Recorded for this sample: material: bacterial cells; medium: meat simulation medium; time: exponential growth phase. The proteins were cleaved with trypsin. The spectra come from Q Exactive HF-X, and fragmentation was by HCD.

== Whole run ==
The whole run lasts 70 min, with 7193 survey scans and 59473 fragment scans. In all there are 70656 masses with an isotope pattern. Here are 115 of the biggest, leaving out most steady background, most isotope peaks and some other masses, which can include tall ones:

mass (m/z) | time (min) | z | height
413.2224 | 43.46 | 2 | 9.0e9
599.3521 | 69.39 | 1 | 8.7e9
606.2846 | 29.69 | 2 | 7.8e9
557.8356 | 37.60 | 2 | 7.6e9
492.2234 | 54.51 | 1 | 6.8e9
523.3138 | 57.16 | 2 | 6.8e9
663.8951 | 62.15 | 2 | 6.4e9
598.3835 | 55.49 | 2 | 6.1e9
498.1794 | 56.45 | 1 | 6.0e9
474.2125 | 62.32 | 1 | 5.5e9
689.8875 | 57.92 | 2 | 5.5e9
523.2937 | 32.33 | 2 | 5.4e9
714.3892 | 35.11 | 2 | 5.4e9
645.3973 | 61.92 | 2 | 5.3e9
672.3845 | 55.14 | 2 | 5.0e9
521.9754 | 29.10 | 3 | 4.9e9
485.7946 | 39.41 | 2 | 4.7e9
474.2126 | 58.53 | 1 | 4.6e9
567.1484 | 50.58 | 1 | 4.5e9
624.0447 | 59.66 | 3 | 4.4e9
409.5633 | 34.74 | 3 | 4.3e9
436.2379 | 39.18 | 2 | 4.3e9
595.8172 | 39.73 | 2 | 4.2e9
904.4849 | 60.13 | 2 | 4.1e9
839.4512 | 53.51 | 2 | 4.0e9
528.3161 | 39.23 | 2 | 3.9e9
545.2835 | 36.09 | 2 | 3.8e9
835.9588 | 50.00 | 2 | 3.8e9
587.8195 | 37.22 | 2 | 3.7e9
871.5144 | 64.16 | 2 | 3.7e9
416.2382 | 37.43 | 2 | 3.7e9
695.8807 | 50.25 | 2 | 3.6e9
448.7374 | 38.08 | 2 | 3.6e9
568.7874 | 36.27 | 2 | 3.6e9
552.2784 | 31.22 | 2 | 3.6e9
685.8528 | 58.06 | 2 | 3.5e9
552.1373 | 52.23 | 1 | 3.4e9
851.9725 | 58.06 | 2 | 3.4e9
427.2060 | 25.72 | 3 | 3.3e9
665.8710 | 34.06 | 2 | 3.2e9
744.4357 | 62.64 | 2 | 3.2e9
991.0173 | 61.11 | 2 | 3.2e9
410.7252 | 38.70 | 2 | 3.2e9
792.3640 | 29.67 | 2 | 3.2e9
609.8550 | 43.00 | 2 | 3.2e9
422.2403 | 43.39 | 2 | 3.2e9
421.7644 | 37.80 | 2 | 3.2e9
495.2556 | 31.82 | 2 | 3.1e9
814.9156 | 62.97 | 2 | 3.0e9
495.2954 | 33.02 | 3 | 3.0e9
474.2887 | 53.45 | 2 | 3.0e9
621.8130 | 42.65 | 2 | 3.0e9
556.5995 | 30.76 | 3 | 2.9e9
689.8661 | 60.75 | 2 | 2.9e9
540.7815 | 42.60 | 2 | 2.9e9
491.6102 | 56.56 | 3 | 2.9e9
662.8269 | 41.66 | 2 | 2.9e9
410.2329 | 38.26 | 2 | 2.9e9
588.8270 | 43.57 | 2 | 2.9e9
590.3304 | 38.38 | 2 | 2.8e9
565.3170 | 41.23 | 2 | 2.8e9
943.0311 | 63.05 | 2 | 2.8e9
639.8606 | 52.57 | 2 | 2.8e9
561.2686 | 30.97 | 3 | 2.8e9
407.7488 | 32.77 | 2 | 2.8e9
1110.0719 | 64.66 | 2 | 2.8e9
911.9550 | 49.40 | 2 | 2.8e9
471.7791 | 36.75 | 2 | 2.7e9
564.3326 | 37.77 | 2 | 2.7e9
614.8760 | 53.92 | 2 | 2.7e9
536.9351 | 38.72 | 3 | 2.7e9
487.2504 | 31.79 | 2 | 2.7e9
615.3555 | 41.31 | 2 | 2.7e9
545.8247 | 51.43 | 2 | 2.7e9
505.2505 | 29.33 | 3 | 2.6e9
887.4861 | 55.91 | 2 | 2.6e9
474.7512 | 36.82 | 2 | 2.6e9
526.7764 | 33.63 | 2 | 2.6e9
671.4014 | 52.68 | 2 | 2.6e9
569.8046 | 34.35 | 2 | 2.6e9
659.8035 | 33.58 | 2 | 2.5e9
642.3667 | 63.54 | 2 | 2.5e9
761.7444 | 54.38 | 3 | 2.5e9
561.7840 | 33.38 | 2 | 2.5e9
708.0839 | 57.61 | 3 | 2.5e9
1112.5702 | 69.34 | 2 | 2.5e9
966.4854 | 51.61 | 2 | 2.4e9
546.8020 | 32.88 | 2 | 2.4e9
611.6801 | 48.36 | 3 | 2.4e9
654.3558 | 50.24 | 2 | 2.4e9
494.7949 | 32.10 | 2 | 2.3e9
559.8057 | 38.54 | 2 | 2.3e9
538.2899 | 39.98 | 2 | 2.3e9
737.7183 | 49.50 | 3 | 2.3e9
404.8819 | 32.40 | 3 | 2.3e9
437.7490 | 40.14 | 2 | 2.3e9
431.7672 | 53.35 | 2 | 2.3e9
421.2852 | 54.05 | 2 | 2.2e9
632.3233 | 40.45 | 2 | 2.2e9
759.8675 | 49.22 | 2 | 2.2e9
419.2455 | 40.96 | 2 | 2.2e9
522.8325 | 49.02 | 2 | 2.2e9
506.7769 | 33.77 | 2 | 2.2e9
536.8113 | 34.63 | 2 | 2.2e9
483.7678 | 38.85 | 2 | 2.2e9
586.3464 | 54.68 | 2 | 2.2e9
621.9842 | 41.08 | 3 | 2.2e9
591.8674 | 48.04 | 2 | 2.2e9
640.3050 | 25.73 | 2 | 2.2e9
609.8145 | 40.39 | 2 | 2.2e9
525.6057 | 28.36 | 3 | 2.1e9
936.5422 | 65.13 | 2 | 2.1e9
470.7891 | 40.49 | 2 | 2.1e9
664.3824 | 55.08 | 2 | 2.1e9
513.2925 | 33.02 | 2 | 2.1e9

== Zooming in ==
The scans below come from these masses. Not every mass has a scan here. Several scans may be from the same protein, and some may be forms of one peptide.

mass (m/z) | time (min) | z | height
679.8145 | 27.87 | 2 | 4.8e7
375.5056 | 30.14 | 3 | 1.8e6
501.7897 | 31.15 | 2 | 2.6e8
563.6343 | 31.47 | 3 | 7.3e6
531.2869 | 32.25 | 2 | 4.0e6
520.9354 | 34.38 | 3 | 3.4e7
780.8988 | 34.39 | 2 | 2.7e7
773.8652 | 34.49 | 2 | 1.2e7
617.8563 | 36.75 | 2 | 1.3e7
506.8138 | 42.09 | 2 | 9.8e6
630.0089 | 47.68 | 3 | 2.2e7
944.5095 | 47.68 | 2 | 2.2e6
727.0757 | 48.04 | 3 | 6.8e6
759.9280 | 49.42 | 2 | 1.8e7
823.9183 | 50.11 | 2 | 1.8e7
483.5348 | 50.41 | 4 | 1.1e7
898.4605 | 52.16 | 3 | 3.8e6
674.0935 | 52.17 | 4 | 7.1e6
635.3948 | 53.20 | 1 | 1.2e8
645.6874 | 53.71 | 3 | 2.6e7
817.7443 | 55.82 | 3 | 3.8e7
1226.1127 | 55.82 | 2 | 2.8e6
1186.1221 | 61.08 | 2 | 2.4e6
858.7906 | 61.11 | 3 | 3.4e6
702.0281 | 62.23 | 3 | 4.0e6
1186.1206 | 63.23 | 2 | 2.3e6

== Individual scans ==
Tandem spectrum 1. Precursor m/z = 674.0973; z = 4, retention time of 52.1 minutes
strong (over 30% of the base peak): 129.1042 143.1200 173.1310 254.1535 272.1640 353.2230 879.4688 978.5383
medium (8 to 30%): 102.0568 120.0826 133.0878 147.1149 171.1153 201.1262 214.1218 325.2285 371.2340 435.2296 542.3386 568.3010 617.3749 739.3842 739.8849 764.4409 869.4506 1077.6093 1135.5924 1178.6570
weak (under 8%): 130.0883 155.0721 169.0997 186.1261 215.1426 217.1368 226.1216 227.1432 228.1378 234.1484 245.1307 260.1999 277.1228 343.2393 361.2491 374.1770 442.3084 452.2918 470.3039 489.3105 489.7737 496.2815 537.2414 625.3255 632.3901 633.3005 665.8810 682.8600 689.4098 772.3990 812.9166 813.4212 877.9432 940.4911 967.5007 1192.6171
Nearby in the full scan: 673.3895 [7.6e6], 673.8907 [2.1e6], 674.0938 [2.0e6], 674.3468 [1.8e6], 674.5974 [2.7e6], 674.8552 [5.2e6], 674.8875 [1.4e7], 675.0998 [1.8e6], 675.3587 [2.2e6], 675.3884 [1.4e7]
Fragment ions: b8-18 879.4688; y1-18 129.1042; immonium F 120.0826; y7^2 435.2296; y7 869.4506; b13^2 iso1 739.8849; b10^2 568.3010; b13^2 739.3842; b10 1135.5924; y1 147.1149; immonium E 102.0568; y6 772.3990; b14^2 iso1 813.4212; y5 625.3255; y8 940.4911; internal PFE 374.1770; b14^2 812.9166; internal PFEY 537.2414; y4 496.2815; b2-17 226.1216; y1-17 130.0883; y2 234.1484
Likeliest peptide: NKEVQINATHDLNFEAPFEYVSK
Conf.: highly likely, 90%
Alternatives: none close
Probably co-isolated: GITVVDFQQTLK/2 at m/z 674.89, with b2 171.1153; y2 260.1999; b3 272.1640; y3 361.2491; b4 371.2340; b5 470.3039; y4 489.3105; y6 764.4409; y8 978.5383; y9 1077.6093; y10 1178.6570

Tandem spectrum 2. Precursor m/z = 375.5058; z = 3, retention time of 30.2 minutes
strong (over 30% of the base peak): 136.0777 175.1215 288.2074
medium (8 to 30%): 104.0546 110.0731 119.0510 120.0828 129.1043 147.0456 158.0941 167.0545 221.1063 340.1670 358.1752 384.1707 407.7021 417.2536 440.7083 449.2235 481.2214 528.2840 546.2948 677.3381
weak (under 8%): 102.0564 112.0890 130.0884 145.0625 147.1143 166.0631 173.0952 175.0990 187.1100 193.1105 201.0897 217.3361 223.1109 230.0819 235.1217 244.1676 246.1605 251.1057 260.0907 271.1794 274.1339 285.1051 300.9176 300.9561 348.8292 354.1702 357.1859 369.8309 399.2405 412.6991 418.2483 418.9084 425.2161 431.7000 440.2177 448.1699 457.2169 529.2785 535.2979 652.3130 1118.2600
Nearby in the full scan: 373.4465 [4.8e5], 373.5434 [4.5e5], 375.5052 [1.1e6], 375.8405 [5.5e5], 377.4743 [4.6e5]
Fragment ions: immonium Y 136.0777; y1 175.1215; y2 288.2074; y5 677.3381; y4 546.2948; immonium H 110.0731; y7^2 481.2214; y3 417.2536; immonium M 104.0546; y6^2 407.7021; y7-64^2 449.2235; b3-64 384.1707; y4-18 528.2840; y1-17 158.0941; b3 448.1699; internal M[Oxidation]H 285.1051; immonium E 102.0564; y3-18 399.2405; parent-64^3 354.1702; immonium R-17 112.0890; y2-17 271.1794; parent-17^3 369.8309
Likeliest peptide: YM[Oxidation]HMEELR
Conf.: almost certain, 99%
Alternatives: none close

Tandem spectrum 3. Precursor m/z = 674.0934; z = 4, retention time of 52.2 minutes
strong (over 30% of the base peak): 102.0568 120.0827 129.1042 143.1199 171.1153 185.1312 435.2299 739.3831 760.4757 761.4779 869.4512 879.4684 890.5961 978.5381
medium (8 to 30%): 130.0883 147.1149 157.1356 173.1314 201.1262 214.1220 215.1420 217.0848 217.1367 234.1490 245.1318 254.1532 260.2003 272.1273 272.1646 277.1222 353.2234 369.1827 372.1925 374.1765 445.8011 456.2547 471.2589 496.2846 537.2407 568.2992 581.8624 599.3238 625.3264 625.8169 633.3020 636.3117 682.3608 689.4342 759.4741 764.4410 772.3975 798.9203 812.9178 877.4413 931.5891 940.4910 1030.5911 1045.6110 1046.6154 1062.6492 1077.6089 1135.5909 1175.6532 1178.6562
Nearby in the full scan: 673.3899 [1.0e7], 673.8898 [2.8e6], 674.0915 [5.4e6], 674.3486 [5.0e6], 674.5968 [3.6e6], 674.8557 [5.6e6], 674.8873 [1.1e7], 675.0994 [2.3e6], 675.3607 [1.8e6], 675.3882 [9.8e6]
The same precursor as scan 1 and at about the same time. The peaks in common include that scan's y1, y2, y4, y5, y6, y7, y7^2 and y8.
Fragment ions: y7^2 435.2299; y7 869.4512; immonium F 120.0827; b13^2 739.3831; immonium E 102.0568; y1-18 129.1042; y1 147.1149; b14^2 812.9178; y6 772.3975; y8 940.4910; b10^2 568.2992; b15^2 877.4413; y5 625.3264; internal PFEY 537.2407; internal PFE 374.1765; b12^2 682.3608; internal PF-28 217.1367; y2 234.1490; y4 496.2846; internal FE 277.1222; b5 599.3238; b11^2 625.8169; y1-17 130.0883; b10 1135.5909; internal PF 245.1318; b4 471.2589; b3 372.1925; internal PFEYV 636.3117
Likeliest peptide: NKEVQINATHDLNFEAPFEYVSK
Conf.: almost certain, 99%
Alternatives: none close
Probably co-isolated: GITVVDFQQTLK/2 at m/z 674.89, with b2 171.1153; y2 260.2003; b3 272.1646; y6 764.4410; y7 879.4684; y8 978.5381; y9 1077.6089; y10 1178.6562

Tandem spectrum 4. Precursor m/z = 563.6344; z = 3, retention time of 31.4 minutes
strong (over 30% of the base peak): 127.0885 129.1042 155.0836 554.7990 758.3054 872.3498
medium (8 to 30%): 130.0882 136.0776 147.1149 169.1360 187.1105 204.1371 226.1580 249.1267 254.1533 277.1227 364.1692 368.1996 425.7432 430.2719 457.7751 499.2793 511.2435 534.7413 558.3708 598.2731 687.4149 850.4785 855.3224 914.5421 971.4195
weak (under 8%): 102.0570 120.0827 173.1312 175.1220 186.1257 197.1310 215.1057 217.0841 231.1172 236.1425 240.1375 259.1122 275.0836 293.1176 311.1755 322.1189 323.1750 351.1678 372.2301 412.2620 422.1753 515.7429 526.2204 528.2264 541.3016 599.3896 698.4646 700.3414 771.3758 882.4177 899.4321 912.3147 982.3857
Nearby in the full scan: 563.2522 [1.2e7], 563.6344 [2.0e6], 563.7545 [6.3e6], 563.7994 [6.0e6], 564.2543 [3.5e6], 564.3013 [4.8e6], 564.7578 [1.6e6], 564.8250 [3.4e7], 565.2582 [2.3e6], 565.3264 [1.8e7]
Fragment ions: immonium Y 136.0776; y1 147.1149; y1-17 130.0882; y6 771.3758; immonium F 120.0827; y7 899.4321; y5 700.3414
Likeliest peptide: KTKPYTAQANEFYK
Conf.: highly likely, 90%
Alternatives: none close

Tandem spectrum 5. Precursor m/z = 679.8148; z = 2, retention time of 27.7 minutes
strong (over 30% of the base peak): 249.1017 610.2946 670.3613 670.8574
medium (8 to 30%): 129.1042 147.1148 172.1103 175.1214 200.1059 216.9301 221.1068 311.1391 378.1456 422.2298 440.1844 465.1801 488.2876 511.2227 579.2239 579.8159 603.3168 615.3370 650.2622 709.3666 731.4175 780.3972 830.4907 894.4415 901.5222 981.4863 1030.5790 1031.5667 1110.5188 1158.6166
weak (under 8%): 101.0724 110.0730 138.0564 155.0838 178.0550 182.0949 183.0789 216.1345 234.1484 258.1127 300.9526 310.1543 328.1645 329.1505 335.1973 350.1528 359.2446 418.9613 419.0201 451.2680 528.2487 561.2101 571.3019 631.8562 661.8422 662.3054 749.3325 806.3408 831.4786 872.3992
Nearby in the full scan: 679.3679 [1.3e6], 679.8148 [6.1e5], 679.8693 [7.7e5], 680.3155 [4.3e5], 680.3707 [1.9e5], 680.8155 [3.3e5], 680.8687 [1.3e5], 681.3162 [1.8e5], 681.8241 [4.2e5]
Fragment ions: b2 249.1017; y6 610.2946; b6 650.2622; b3 378.1456; y1-18 129.1042; a2 221.1068; y10 981.4863; y7 709.3666; y8 780.3972; y11 1110.5188; y4 422.2298; b5 579.2239; b4 465.1801; y1 147.1148; y9 894.4415; y3 335.1973; y2 234.1484; b7 749.3325; immonium Q 101.0724; b5-18 561.2101; immonium H 110.0730; y2-18 216.1345; a3 350.1528
Likeliest peptide: [Gln->pyro-Glu]-QHESNAVGMSTSK
Conf.: almost certain, 99%
Alternatives: none close
Probably co-isolated: QAQEAVKDEAIR/2 at m/z 679.37, with y1 175.1214; b2 200.1059; b3 328.1645; y3 359.2446; y4 488.2876; b5 528.2487; y5 603.3168; y6 731.4175; y7 830.4907; y8 901.5222

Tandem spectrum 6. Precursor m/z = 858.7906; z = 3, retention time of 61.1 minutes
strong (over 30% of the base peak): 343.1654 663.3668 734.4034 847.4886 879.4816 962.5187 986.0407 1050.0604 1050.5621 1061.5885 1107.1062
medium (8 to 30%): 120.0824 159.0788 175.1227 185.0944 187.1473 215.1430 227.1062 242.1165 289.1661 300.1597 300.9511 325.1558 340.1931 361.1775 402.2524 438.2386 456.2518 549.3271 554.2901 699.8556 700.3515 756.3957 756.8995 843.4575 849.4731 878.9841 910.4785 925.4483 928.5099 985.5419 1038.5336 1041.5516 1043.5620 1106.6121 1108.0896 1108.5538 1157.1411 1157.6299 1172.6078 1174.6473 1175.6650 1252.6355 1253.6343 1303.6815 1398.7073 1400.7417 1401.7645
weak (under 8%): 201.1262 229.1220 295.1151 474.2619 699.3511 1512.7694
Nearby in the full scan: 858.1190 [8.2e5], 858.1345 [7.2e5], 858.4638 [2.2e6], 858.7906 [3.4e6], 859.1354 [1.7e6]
Fragment ions: y18^2 iso1 1050.5621; y8 962.5187; y6 734.4034; y18^2 1050.0604; y5 663.3668; y7 847.4886; b4-18 343.1654; y9 1061.5885; y19^2 iso1 1107.1062; y17^2 iso1 986.0407; y15^2 iso1 879.4816; b11 1172.6078; y15^2 878.9841; y17^2 985.5419; b5-18 456.2518; internal EP 227.1062; y2 289.1661; y19^2 1106.6121; b13^2 iso1 700.3515; b3-18 242.1165; b13 1398.7073; y18-17^2 1041.5516; y3 402.2524; internal PEI 340.1931; b10 1043.5620; y4 549.3271; internal TI-28 187.1473; y20^2 1157.1411; immonium F 120.0824; y14^2 843.4575; y1 175.1227; y16^2 928.5099; b13^2 699.8556; internal PEIVD 554.2901; b4 361.1775; internal DLA 300.1597; b2 159.0788; internal TI 215.1430; y13-17^2 756.8995; b12-17 iso1 1253.6343; b12-17 1252.6355; b14^2 756.3957; b5 474.2619; internal DL-28 201.1262; internal DL 229.1220
Likeliest peptide: GTTTIENVAREPEIVDLANFLNR picked at isotope +2
Conf.: highly likely, 90%
Alternatives: none close

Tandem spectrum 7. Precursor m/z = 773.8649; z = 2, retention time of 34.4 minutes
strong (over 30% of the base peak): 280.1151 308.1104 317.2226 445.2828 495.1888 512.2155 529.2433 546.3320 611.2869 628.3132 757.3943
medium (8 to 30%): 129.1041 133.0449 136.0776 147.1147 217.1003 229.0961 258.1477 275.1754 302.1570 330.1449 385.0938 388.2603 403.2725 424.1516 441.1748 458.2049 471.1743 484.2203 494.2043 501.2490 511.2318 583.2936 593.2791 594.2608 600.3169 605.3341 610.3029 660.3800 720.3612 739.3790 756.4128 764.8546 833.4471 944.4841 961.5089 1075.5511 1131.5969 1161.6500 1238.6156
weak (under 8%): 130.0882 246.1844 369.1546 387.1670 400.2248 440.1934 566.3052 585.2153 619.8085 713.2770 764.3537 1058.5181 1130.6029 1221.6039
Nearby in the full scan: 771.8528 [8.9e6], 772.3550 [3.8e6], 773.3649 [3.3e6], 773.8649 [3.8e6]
Fragment ions: a2 280.1151; b2 308.1104; y10 1238.6156; y6 720.3612; y9 1075.5511; b3 471.1743; y7 833.4471; parent-17^2 764.8546; y1-18 129.1041; y1 147.1147; y5 605.3341; y3 403.2725; immonium Y 136.0776; a1 133.0449; y2 275.1754; y8 961.5089; y2-17 258.1477; y8-17 944.4841; y10-17 1221.6039; y9-17 1058.5181; b5 713.2770; y10^2 619.8085; b4 585.2153; parent-18^2 764.3537; y1-17 130.0882
Likeliest peptide: C[Carbamidomethyl]FYNQLDSDKQK picked at isotope +1
Conf.: almost certain, 99%
Alternatives: none close

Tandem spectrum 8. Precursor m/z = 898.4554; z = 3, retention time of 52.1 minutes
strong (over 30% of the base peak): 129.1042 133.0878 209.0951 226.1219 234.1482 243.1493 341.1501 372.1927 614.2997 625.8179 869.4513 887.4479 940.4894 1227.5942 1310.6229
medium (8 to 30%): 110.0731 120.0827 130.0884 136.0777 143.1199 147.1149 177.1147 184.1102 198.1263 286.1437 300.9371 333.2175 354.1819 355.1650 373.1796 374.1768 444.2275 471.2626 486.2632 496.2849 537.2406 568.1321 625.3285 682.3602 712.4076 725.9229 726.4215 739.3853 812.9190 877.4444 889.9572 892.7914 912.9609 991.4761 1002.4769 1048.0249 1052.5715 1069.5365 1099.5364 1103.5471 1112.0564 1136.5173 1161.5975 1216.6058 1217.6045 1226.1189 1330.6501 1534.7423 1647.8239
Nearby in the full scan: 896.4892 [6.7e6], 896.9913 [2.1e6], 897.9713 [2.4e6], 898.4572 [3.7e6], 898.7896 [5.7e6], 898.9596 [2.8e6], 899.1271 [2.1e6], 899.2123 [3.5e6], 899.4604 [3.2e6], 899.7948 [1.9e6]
The same neutral mass as scan 3, in a different charge state and at about the same time. Shared peaks include scan 3's b14^2, b15^2, y1, y2, y4, y5, y7 and y8.
Fragment ions: y1-18 129.1042; y7 869.4513; b2-17 226.1219; b3 372.1927; y2 234.1482; b2 243.1493; y8 940.4894; b11^2 625.8179; y21^2 1226.1189; b4 471.2626; internal PFE 374.1768; y21-17^2 1217.6045; b13^2 739.3853; y4 496.2849; y20^2 1161.5975; y9 1069.5365; b16^2 912.9609; immonium Y 136.0777; y11 1330.6501; y10 1216.6058; y1 147.1149; b3-18 354.1819; y17^2 991.4761; immonium H 110.0731; y3 333.2175; b15^2 877.4444; b12^2 682.3602; y18^2 1048.0249; y19^2 1112.0564; internal PFEY 537.2406; y19-17^2 1103.5471; b14^2 812.9190; b3-17 355.1650; immonium F 120.0827; b19^2 1099.5364; b6 712.4076; y5 625.3285; y1-17 130.0884
Likeliest peptide: NKEVQINATHDLNFEAPFEYVSK
Conf.: almost certain, 99%
Alternatives: none close

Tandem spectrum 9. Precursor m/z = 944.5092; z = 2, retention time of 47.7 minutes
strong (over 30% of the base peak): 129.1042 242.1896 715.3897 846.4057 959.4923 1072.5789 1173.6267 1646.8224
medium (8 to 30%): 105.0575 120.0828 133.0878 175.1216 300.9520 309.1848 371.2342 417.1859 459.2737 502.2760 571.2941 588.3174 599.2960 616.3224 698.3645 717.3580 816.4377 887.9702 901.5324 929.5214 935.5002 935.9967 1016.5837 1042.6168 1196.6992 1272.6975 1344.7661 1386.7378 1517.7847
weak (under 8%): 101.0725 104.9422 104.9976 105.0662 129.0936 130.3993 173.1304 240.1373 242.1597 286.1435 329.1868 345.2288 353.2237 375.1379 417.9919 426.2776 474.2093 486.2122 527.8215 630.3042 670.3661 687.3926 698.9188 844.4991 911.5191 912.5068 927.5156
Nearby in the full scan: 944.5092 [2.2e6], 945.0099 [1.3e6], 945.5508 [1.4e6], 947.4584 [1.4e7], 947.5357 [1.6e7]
Fragment ions: y10 1173.6267; y8 959.4923; b2 242.1896; y7 846.4057; y14 1646.8224; b6 715.3897; y9 1072.5789; b3 371.2342; y12 1386.7378; y13 1517.7847; y11 1272.6975; y15^2 887.9702; parent-17^2 935.9967; b8 929.5214; y1 175.1216; y6 717.3580; b7 816.4377; y4 459.2737; b6-17 698.3645; parent-18^2 935.5002; y5 588.3174; b4 502.2760; a8 901.5324; b9 1042.6168; b5 616.3224; b5-17 599.2960; y5-17 571.2941; internal EMNV 474.2093; a6 687.3926; y3 345.2288; b3-18 353.2237; internal EMN 375.1379; b8-18 911.5191; b8-17 912.5068
Likeliest peptide: LKEMNVTIIEEENGLR
Conf.: almost certain, 99%
Alternatives: none close

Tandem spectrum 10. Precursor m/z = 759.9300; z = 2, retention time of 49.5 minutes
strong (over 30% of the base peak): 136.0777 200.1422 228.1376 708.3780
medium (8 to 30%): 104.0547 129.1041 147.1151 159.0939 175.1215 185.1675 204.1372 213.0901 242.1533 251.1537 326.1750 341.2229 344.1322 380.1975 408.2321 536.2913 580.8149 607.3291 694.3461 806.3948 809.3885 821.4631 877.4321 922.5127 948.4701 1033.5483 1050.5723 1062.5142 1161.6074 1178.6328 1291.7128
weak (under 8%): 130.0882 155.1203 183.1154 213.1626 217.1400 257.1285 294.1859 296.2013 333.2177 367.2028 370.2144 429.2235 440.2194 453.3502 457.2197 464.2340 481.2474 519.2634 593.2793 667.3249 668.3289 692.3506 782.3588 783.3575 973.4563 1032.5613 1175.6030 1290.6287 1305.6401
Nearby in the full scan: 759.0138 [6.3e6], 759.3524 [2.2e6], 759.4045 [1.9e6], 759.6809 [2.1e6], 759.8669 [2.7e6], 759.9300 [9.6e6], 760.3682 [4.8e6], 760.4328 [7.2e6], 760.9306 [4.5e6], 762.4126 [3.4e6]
Fragment ions: a2 200.1422; b2 228.1376; y6 708.3780; y8 922.5127; b3 341.2229; y9 1050.5723; y10 1178.6328; y7 821.4631; y5 607.3291; internal IQ 242.1533; y11 1291.7128; y10-17 1161.6074; y3 408.2321; y9-17 1033.5483; y1 147.1151; y4 536.2913; y10-18^2 580.8149; y1-18 129.1041; internal QQ 257.1285; y4-17 519.2634; y2 294.1859; y1-17 130.0882; y9-18 1032.5613; internal IQQ 370.2144
Likeliest peptide: NIIQQTITAQNFK
Conf.: almost certain, 99%
Alternatives: none close
Probably co-isolated: MPDLNAANVESAMR/2 at m/z 759.87, with y1 175.1215; b3 344.1322; b4 457.2197; y4 464.2340; y5 593.2793; y6 692.3506; y7 806.3948; y8 877.4321; y9 948.4701; y10 1062.5142; y11 1175.6030; y12 1290.6287

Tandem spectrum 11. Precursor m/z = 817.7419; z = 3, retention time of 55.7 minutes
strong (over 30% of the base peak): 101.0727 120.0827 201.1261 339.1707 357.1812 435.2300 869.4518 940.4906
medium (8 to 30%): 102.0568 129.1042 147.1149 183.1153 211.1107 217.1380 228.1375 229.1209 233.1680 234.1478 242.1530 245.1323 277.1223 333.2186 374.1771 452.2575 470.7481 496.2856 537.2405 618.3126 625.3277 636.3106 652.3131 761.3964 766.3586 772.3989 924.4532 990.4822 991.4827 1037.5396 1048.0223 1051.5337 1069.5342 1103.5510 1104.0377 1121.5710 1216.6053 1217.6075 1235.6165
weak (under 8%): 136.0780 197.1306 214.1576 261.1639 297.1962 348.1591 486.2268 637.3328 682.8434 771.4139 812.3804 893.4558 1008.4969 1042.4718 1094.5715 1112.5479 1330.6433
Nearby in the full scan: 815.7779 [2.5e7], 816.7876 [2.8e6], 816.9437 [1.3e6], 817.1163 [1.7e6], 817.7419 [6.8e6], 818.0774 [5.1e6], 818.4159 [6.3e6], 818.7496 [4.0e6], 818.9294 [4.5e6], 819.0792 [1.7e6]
Against scan 8, the neutral mass is about 242.14 Da lighter. Recurring here: scan 8's y5, y7, y8, y9, y10, y11, y17^2 and y18^2. Shifted by that mass, divided by the ion's charge: scan 8's b4 to 229.1209 (b2 here), b13^2 to 618.3126 (b11^2 here).
Fragment ions: y7 869.4518; immonium F 120.0827; b3-18 339.1707; a2 201.1261; y7^2 435.2300; y8 940.4906; immonium Q 101.0727; b3 357.1812; b11-18 1217.6075; y9 1069.5342; b2-18 211.1107; y2 234.1478; y17^2 991.4827; y1-18 129.1042; internal PFE 374.1771; y4 496.2856; b2 229.1209; internal PFEY 537.2405; internal FE 277.1223; y18^2 1048.0223; y6 772.3989; b11 1235.6165; b9-18 990.4822; y10 1216.6053; y1 147.1149; y5 625.3277; y3 333.2186; internal VQ 228.1375; a1 102.0568; internal PFEYV 636.3106; y8^2 470.7481; internal PF 245.1323; internal QI 242.1530; internal PF-28 217.1380; b10 1121.5710; b4-18 452.2575; b11^2 618.3126; b12-18^2 682.8434; internal QI-28 214.1576; b6-18 637.3328; b8 893.4558; y11 1330.6433; immonium Y 136.0780; b9 1008.4969; internal FEA 348.1591
Likeliest peptide: EVQINATHDLNFEAPFEYVSK
Conf.: almost certain, 99%
Alternatives: none close

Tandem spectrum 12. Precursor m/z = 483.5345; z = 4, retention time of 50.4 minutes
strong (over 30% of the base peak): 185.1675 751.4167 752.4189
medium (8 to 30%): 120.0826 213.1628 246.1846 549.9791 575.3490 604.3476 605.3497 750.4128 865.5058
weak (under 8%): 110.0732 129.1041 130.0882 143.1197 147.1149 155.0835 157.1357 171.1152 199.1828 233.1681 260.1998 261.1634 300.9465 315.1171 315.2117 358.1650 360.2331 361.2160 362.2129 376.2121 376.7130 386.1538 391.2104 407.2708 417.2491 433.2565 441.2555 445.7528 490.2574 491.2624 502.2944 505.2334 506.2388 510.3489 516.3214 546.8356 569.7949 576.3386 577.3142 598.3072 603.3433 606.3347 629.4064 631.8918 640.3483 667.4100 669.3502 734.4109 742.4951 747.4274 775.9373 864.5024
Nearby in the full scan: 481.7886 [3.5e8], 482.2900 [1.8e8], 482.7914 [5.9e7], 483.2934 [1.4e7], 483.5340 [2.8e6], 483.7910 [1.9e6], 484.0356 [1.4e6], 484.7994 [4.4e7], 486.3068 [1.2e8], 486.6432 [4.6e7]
Fragment ions: y10^2 575.3490; y16^3 549.9791; y1 147.1149; b2 171.1152; y15^2 775.9373; y1-18 129.1041; y11^2 631.8918; immonium H 110.0732; a2 143.1197; y4 510.3489; y2 260.1998; y1-17 130.0882; b8 669.3502; y14^2 747.4274; y12^2 667.4100; b7 598.3072; y9^2 546.8356
Likeliest peptide: VALPGGCAIGTRPIDLHLK
Conf.: highly likely, 90%
Alternatives: none close

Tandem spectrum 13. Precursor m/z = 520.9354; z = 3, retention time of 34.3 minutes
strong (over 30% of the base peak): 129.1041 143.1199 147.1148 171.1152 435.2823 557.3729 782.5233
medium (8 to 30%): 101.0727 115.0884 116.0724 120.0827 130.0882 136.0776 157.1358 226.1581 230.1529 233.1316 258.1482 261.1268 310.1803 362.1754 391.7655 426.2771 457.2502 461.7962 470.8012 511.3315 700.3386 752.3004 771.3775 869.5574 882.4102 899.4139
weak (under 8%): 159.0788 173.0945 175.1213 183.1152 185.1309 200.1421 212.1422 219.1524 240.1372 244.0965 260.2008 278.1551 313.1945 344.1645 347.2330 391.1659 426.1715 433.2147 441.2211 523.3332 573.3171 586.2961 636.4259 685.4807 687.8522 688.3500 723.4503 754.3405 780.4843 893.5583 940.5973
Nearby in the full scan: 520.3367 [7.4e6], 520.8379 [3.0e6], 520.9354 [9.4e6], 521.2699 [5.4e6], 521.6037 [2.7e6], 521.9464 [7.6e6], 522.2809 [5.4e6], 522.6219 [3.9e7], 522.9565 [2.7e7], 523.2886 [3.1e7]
Against scan 4, this peptide measures about 128.10 Da lighter. The peaks in common include that scan's y1, y5 and y6.
Fragment ions: y1-18 129.1041; y1 147.1148; immonium F 120.0827; y1-17 130.0882; y6 771.3775; immonium Y 136.0776; y2 310.1803; y7-17 882.4102; y5 700.3386; immonium Q 101.0727; b2 230.1529; y3 457.2502; internal PYT 362.1754; internal PYT-18 344.1645; y7-18^2 441.2211; internal PYTA 433.2147; y4 586.2961; b2-18 212.1422; internal NEF 391.1659
Likeliest peptide: TKPYTAQANEFYK
Conf.: almost certain, 99%
Alternatives: none close

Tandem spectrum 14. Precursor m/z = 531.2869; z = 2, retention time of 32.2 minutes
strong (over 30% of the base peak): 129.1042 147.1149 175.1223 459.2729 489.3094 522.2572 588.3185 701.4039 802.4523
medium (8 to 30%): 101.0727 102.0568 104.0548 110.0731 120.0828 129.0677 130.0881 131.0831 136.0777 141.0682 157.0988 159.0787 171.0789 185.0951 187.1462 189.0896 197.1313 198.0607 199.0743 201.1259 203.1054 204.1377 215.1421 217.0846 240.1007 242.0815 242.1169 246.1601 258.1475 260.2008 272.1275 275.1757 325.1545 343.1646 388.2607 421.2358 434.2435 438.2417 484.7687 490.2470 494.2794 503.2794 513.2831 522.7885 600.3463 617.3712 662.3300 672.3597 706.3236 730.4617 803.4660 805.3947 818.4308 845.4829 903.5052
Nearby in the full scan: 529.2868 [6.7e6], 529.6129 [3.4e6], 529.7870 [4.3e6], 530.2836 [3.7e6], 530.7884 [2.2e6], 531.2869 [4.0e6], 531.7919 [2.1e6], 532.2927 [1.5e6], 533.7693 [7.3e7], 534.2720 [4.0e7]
Fragment ions: y5 588.3185; y6 701.4039; y1 175.1223; y7 802.4523; y4 459.2729; b4-18 343.1646; y8 903.5052; b3-18 242.1169; immonium E 102.0568; b2 159.0787; y2 246.1601; a2 131.0831; b2-18 141.0682
Likeliest peptide: GTTTIENVAR
Conf.: highly likely, 85%
Alternatives: none close

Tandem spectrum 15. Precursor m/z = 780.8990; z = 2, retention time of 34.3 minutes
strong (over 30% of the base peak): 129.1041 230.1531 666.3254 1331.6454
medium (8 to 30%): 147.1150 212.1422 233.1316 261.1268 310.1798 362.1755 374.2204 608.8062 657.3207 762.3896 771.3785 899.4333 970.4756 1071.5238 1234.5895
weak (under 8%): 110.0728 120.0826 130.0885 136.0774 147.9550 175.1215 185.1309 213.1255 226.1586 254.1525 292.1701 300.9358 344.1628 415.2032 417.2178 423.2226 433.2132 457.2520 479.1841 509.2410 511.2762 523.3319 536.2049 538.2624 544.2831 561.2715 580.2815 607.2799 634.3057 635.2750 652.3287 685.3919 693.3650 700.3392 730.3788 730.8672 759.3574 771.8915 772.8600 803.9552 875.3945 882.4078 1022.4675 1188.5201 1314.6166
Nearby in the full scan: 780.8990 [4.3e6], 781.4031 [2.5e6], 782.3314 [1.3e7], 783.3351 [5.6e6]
The same neutral mass as scan 13, at another charge and at about the same time. The peaks in common include that scan's b2, y1, y2, y3, y5 and y6.
Fragment ions: y1-18 129.1041; y11^2 666.3254; y11 1331.6454; b2 230.1531; y9 1071.5238; internal PY-28 233.1316; internal PY 261.1268; y11-18^2 657.3207; b2-18 212.1422; y8 970.4756; y10 1234.5895; y2 310.1798; y6 771.3785; internal PYT 362.1755; y1 147.1150; y7 899.4333; immonium Y 136.0774; y5 700.3392; y3 457.2520; y12^2 730.3788; immonium F 120.0826; internal PYTA 433.2132; y1-17 130.0885; y11-17 1314.6166; internal PYTAQ 561.2715; y7-17 882.4078; y2-18 292.1701; internal PYT-18 344.1628; b2-17 213.1255; parent-18^2 771.8915; internal KP 226.1586
Likeliest peptide: TKPYTAQANEFYK
Conf.: almost certain, 99%
Alternatives: none close

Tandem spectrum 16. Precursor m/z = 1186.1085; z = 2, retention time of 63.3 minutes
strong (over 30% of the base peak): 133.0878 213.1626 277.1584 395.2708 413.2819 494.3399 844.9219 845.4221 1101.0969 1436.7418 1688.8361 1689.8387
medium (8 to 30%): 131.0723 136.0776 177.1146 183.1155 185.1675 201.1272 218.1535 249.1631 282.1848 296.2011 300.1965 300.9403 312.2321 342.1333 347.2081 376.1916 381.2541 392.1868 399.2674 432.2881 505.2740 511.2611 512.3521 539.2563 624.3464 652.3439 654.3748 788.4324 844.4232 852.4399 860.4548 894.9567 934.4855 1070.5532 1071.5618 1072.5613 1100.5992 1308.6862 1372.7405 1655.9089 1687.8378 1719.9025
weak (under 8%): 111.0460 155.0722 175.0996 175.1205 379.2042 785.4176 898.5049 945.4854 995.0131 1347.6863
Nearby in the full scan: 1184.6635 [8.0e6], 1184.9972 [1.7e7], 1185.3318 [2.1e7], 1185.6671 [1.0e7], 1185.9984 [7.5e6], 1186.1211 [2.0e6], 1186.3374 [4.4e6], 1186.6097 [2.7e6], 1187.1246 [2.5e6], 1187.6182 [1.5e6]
Fragment ions: b2 277.1584; y14 1436.7418; y17^2 860.4548; y17 1719.9025; a2 249.1631; b4 505.2740; a5 624.3464; y8 852.4399; y12 1308.6862; y14-64 1372.7405; y2-17 201.1272; immonium Y 136.0776; y17-64 1655.9089; b5 652.3439; y2 218.1535; y4 432.2881
Likeliest peptide: IYLDFPSVGATQNIMM[Oxidation]AATLAK
Conf.: about even, 45%
Alternatives: IYLDFPSVGATQNIM[Oxidation]MAATLAK [less likely, 30%]

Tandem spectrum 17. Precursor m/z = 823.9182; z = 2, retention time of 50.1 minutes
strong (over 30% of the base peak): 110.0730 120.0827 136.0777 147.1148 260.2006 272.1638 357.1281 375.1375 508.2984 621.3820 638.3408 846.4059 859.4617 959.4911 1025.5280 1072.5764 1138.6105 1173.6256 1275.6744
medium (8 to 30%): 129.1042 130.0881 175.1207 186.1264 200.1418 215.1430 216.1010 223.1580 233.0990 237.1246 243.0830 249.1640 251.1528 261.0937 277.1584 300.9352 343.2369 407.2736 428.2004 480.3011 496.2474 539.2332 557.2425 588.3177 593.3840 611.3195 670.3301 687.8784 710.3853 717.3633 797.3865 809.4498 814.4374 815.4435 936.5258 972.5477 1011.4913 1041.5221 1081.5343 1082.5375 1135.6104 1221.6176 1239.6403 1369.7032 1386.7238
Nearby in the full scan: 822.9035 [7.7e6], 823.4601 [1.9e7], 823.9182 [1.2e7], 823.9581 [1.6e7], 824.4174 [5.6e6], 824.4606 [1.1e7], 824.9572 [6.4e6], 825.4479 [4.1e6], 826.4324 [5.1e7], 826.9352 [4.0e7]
Compared with scan 9, the neutral mass is about 241.18 Da lighter. The peaks in common include scan 9's y1, y5, y6, y7, y8, y9 and y10. Moved by the same mass: scan 9's b4 to 261.0937 (b2 here), b5 to 375.1375 (b3 here).
Fragment ions: y8 959.4911; y10 1173.6256; y9 1072.5764; b3-18 357.1281; y7 846.4059; b3 375.1375; y6 717.3633; b5-18 557.2425; b2 261.0937; y5 588.3177; b2-18 243.0830; a2 233.0990; b6-18 670.3301; y12-17 1369.7032; y1 175.1207
Likeliest peptide: EMNVTIIEEENGLR
Conf.: almost certain, 99%
Alternatives: none close
Probably co-isolated: TGLVHISEVSDTFIK/2 at m/z 823.46, with y1 147.1148; y2 260.2006; b3 272.1638; y3 407.2736; b6 621.3820; y6 710.3853; y7 809.4498; b9 936.5258; y9 1025.5280; y10 1138.6105; b12 1239.6403; y11 1275.6744

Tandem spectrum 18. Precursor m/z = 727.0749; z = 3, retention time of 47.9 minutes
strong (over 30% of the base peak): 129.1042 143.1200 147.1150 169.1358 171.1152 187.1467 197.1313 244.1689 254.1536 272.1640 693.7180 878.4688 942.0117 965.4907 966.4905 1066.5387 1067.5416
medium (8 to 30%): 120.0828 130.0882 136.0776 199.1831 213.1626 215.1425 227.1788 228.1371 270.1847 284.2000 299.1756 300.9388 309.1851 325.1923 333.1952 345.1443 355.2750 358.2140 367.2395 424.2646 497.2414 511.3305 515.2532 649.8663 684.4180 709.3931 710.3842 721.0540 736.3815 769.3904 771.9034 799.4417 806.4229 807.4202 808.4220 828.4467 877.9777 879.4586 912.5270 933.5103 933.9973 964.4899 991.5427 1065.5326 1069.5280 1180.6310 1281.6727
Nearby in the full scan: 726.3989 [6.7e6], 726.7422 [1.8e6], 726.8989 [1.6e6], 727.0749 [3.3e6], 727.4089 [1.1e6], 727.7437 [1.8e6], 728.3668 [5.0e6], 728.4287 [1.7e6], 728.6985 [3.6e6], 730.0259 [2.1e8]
Fragment ions: y1-18 129.1042; b2 197.1313; y19^3 693.7180; a2 169.1358; y2 244.1689; y1 147.1150; y17^2 942.0117; y15^2 828.4467; y18^2 991.5427; y16^2 877.9777; internal PVQ 325.1923; b4 424.2646; y8 912.5270; y7 799.4417; y1-17 130.0882; y6 684.4180; y3 358.2140; y14^2 771.9034; y12^2 649.8663
Likeliest peptide: VPVQVLDESGNKLDVNINPK picked at isotope +1
Conf.: almost certain, 99%
Alternatives: none close

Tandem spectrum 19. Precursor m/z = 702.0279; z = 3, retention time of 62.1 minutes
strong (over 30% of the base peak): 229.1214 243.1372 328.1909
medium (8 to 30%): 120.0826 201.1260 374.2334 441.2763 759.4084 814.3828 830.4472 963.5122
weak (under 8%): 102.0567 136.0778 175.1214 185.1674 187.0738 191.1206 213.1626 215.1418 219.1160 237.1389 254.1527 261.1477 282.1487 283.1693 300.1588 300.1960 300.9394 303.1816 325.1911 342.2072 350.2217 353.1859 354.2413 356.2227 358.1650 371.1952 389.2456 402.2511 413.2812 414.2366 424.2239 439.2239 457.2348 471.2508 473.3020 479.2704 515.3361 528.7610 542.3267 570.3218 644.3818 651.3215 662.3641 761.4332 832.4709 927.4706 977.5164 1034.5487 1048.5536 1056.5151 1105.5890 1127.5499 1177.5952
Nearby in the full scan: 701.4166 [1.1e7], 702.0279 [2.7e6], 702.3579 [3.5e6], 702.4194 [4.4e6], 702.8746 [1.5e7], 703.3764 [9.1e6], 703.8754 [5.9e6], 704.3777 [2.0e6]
Fragment ions: immonium F 120.0826; b7 814.3828; y7 759.4084; y8 830.4472; y9 977.5164; internal DELV 457.2348; y3 303.1816; internal ELV 342.2072; y4 402.2511; y6 644.3818; b10 1127.5499; internal IEN[Deamidated] 358.1650; b8 927.4706; immonium E 102.0567; b9 1056.5151; y5 515.3361; y10 1048.5536; b9^2 528.7610; immonium Y 136.0778; b6 651.3215; y11 1177.5952; y1 175.1214; b2 237.1389; b3 350.2217; b4 479.2704
Likeliest peptide: VHIEN[Deamidated]GYIEAFADELVGAR
Conf.: highly likely, 95%
Alternatives: none close

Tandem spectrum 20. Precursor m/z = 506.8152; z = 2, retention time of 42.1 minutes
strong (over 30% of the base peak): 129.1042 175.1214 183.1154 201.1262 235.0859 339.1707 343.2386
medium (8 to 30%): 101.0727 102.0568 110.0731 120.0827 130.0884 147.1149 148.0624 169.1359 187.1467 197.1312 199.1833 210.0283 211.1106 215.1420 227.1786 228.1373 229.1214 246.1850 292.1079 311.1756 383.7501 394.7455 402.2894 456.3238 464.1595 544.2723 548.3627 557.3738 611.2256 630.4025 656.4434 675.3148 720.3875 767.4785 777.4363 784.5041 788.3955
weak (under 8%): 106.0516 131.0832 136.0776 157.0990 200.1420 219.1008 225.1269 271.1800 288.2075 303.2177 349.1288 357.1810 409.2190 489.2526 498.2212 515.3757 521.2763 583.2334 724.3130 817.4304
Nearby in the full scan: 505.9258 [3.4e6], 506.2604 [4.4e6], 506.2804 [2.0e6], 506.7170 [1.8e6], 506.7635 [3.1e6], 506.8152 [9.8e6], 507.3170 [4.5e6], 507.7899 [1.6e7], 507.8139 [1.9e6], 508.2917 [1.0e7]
Fragment ions: y3 343.2386; a2 201.1262; y1-18 129.1042; b3-18 339.1707; y5 557.3738; y1 147.1149; y6 656.4434; immonium Q 101.0727; y7-18^2 383.7501; b2-18 211.1106; y7 784.5041; y7-17 767.4785; y4 456.3238; y1-17 130.0884; y2 246.1850; b2 229.1214; a1 102.0568; b3 357.1810
Likeliest peptide: EVQVTIPVK
Conf.: almost certain, 99%
Alternatives: none close

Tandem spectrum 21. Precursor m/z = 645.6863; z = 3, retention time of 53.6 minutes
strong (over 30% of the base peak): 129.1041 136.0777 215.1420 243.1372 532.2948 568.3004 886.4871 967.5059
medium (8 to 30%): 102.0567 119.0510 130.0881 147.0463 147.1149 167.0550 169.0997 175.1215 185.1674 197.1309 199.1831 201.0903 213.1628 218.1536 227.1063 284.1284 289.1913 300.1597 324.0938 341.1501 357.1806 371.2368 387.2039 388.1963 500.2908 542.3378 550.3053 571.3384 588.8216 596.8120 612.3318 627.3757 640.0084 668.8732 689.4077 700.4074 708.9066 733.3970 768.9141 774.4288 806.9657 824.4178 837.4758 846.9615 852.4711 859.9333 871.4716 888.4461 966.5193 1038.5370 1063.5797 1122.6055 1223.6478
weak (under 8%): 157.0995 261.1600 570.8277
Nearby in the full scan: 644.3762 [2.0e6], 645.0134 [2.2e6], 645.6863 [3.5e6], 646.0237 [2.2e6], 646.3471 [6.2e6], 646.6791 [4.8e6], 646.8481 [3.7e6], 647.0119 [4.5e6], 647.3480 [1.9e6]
Fragment ions: a2 215.1420; b2 243.1372; y3 387.2039; b3 300.1597; y14^2 768.9141; y7 837.4758; y16^2 846.9615; y8 966.5193; y1 175.1215; y11^2 612.3318; y10 1122.6055; y13^2 733.3970; y6 700.4074; y11 1223.6478; y4 500.2908; internal LTGV 371.2368; y12^2 668.8732; immonium E 102.0567; parent-17^3 640.0084; internal EGVA 357.1806
Likeliest peptide: IEGVAELTGVEHSIIPDR
Conf.: almost certain, 99%
Alternatives: none close
Probably co-isolated: VGPADYFPALNK/2 at m/z 646.35, with y1 147.1149; b2 157.0995; y2 261.1600; y5 542.3378; y6 689.4077; y7 852.4711; y8 967.5059; y9 1038.5370

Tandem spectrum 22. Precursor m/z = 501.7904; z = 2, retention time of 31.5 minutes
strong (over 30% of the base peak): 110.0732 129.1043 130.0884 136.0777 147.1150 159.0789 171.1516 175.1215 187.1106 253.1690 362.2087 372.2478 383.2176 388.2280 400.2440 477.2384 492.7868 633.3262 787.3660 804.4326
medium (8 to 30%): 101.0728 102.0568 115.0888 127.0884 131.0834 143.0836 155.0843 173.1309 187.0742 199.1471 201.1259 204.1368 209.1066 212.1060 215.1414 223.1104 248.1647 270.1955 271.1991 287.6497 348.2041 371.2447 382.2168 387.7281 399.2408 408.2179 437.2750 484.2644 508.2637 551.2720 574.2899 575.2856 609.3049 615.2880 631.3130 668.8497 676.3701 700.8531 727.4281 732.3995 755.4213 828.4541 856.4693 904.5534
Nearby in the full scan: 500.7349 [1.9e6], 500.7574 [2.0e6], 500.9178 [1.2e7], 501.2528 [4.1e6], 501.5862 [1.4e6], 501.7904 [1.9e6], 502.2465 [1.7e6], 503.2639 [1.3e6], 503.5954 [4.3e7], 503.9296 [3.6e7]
Fragment ions: none
Likeliest peptide: no confident match

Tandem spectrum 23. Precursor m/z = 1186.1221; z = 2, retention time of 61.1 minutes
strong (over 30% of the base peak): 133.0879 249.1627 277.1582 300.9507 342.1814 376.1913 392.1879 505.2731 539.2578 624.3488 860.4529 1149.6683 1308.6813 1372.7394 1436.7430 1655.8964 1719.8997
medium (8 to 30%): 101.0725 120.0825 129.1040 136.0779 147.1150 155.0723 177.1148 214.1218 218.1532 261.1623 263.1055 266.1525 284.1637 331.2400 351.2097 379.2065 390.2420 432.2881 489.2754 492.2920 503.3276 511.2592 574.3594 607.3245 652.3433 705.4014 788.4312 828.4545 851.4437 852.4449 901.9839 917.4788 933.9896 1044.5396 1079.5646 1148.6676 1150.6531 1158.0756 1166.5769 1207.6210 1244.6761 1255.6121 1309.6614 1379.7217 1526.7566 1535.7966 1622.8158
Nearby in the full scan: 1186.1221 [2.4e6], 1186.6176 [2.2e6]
Fragment ions: y17^2 860.4529; y14 1436.7430; y17 1719.8997; b2 277.1582; internal YLDF 539.2578; internal LDF 376.1913; b4 505.2731; a2 249.1627; internal YLD 392.1879; a5 624.3488; y17-64 1655.8964; y14-64 1372.7394; y12 1308.6813; y17-64^2 828.4545; y8 852.4449; y18^2 933.9896; b5 652.3433; immonium Y 136.0779; y2 218.1532; y5 503.3276; y1 147.1150; y4 432.2881; internal PSV-18 266.1525; y13 1379.7217; immonium F 120.0825; y3 331.2400; y10 1079.5646; y6 574.3594; y1-18 129.1040; y18-64^2 901.9839; y7 705.4014; y11 1207.6210; y17-18^2 851.4437; b8-18 917.4788; b3 390.2420; y15 1535.7966; y12-64 1244.6761; internal DF 263.1055; immonium Q 101.0725; internal PSV 284.1637
Likeliest peptide: IYLDFPSVGATQNIM[Oxidation]MAATLAK
Conf.: highly likely, 95%
Alternatives: none close

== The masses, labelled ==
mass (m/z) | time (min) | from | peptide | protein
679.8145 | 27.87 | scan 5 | [Gln->pyro-Glu]-QHESNAVGMSTSK | Glycosyltransferase (A0A7Z8G679)
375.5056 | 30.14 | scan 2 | YM[Oxidation]HMEELR | murA
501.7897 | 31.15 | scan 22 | not assigned | -
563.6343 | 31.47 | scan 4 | KTKPYTAQANEFYK | Glycosyltransferase (A0A7Z8G679)
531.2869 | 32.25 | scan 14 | GTTTIENVAR | murA
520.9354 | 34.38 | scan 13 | TKPYTAQANEFYK | Glycosyltransferase (A0A7Z8G679)
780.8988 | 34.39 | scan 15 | TKPYTAQANEFYK | Glycosyltransferase (A0A7Z8G679)
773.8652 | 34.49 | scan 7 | C[Carbamidomethyl]FYNQLDSDKQK picked at isotope +1 | Glycosyltransferase (A0A7Z8G679)
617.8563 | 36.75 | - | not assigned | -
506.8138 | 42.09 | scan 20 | EVQVTIPVK | YbbR-like family protein (A0A7Z8D209)
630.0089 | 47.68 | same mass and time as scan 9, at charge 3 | LKEMNVTIIEEENGLR | murA
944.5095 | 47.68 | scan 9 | LKEMNVTIIEEENGLR | murA
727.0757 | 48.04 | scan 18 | VPVQVLDESGNKLDVNINPK picked at isotope +1 | YbbR-like family protein (A0A7Z8D209)
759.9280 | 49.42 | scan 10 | NIIQQTITAQNFK | YbbR-like family protein (A0A7Z8D209)
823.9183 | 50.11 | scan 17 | EMNVTIIEEENGLR | murA
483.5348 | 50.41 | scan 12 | VALPGGCAIGTRPIDLHLK | murA
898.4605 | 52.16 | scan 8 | NKEVQINATHDLNFEAPFEYVSK | murA
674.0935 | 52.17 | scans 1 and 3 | NKEVQINATHDLNFEAPFEYVSK | murA
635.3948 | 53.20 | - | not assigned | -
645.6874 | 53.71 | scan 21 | IEGVAELTGVEHSIIPDR | murA
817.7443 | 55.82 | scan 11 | EVQINATHDLNFEAPFEYVSK | murA
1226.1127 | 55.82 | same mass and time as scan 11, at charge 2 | EVQINATHDLNFEAPFEYVSK | murA
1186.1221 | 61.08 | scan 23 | IYLDFPSVGATQNIM[Oxidation]MAATLAK | murA
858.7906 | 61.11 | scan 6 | GTTTIENVAREPEIVDLANFLNR picked at isotope +2 | murA
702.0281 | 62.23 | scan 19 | VHIEN[Deamidated]GYIEAFADELVGAR | murA
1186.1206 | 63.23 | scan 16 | IYLDFPSVGATQNIMM[Oxidation]AATLAK (only a guess) | murA, if the peptide is right

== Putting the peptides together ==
- Scans 1, 2, 3, 6, 8, 9, 11, 12, 14, 17, 19, 21 and 23: 11 peptides of UDP-N-acetylglucosamine 1-carboxyvinyltransferase (murA, A0A2R7ZYJ7). These scans cover residues 71-93, 113-131, 140-203, 218-235, 269-284 and 334-341 of its 437 residues. Scan 16 may belong here too.
- Scans 4, 5, 7, 13 and 15: 4 peptides of Glycosyltransferase (CKN69_00195, A0A7Z8G679). These scans cover residues 209-221 and 237-262 of its 306 residues.
- Scans 10, 18 and 20: 3 peptides of YbbR-like family protein (CKN69_00070, A0A7Z8D209). These scans cover residues 84-96 and 204-232 of its 377 residues.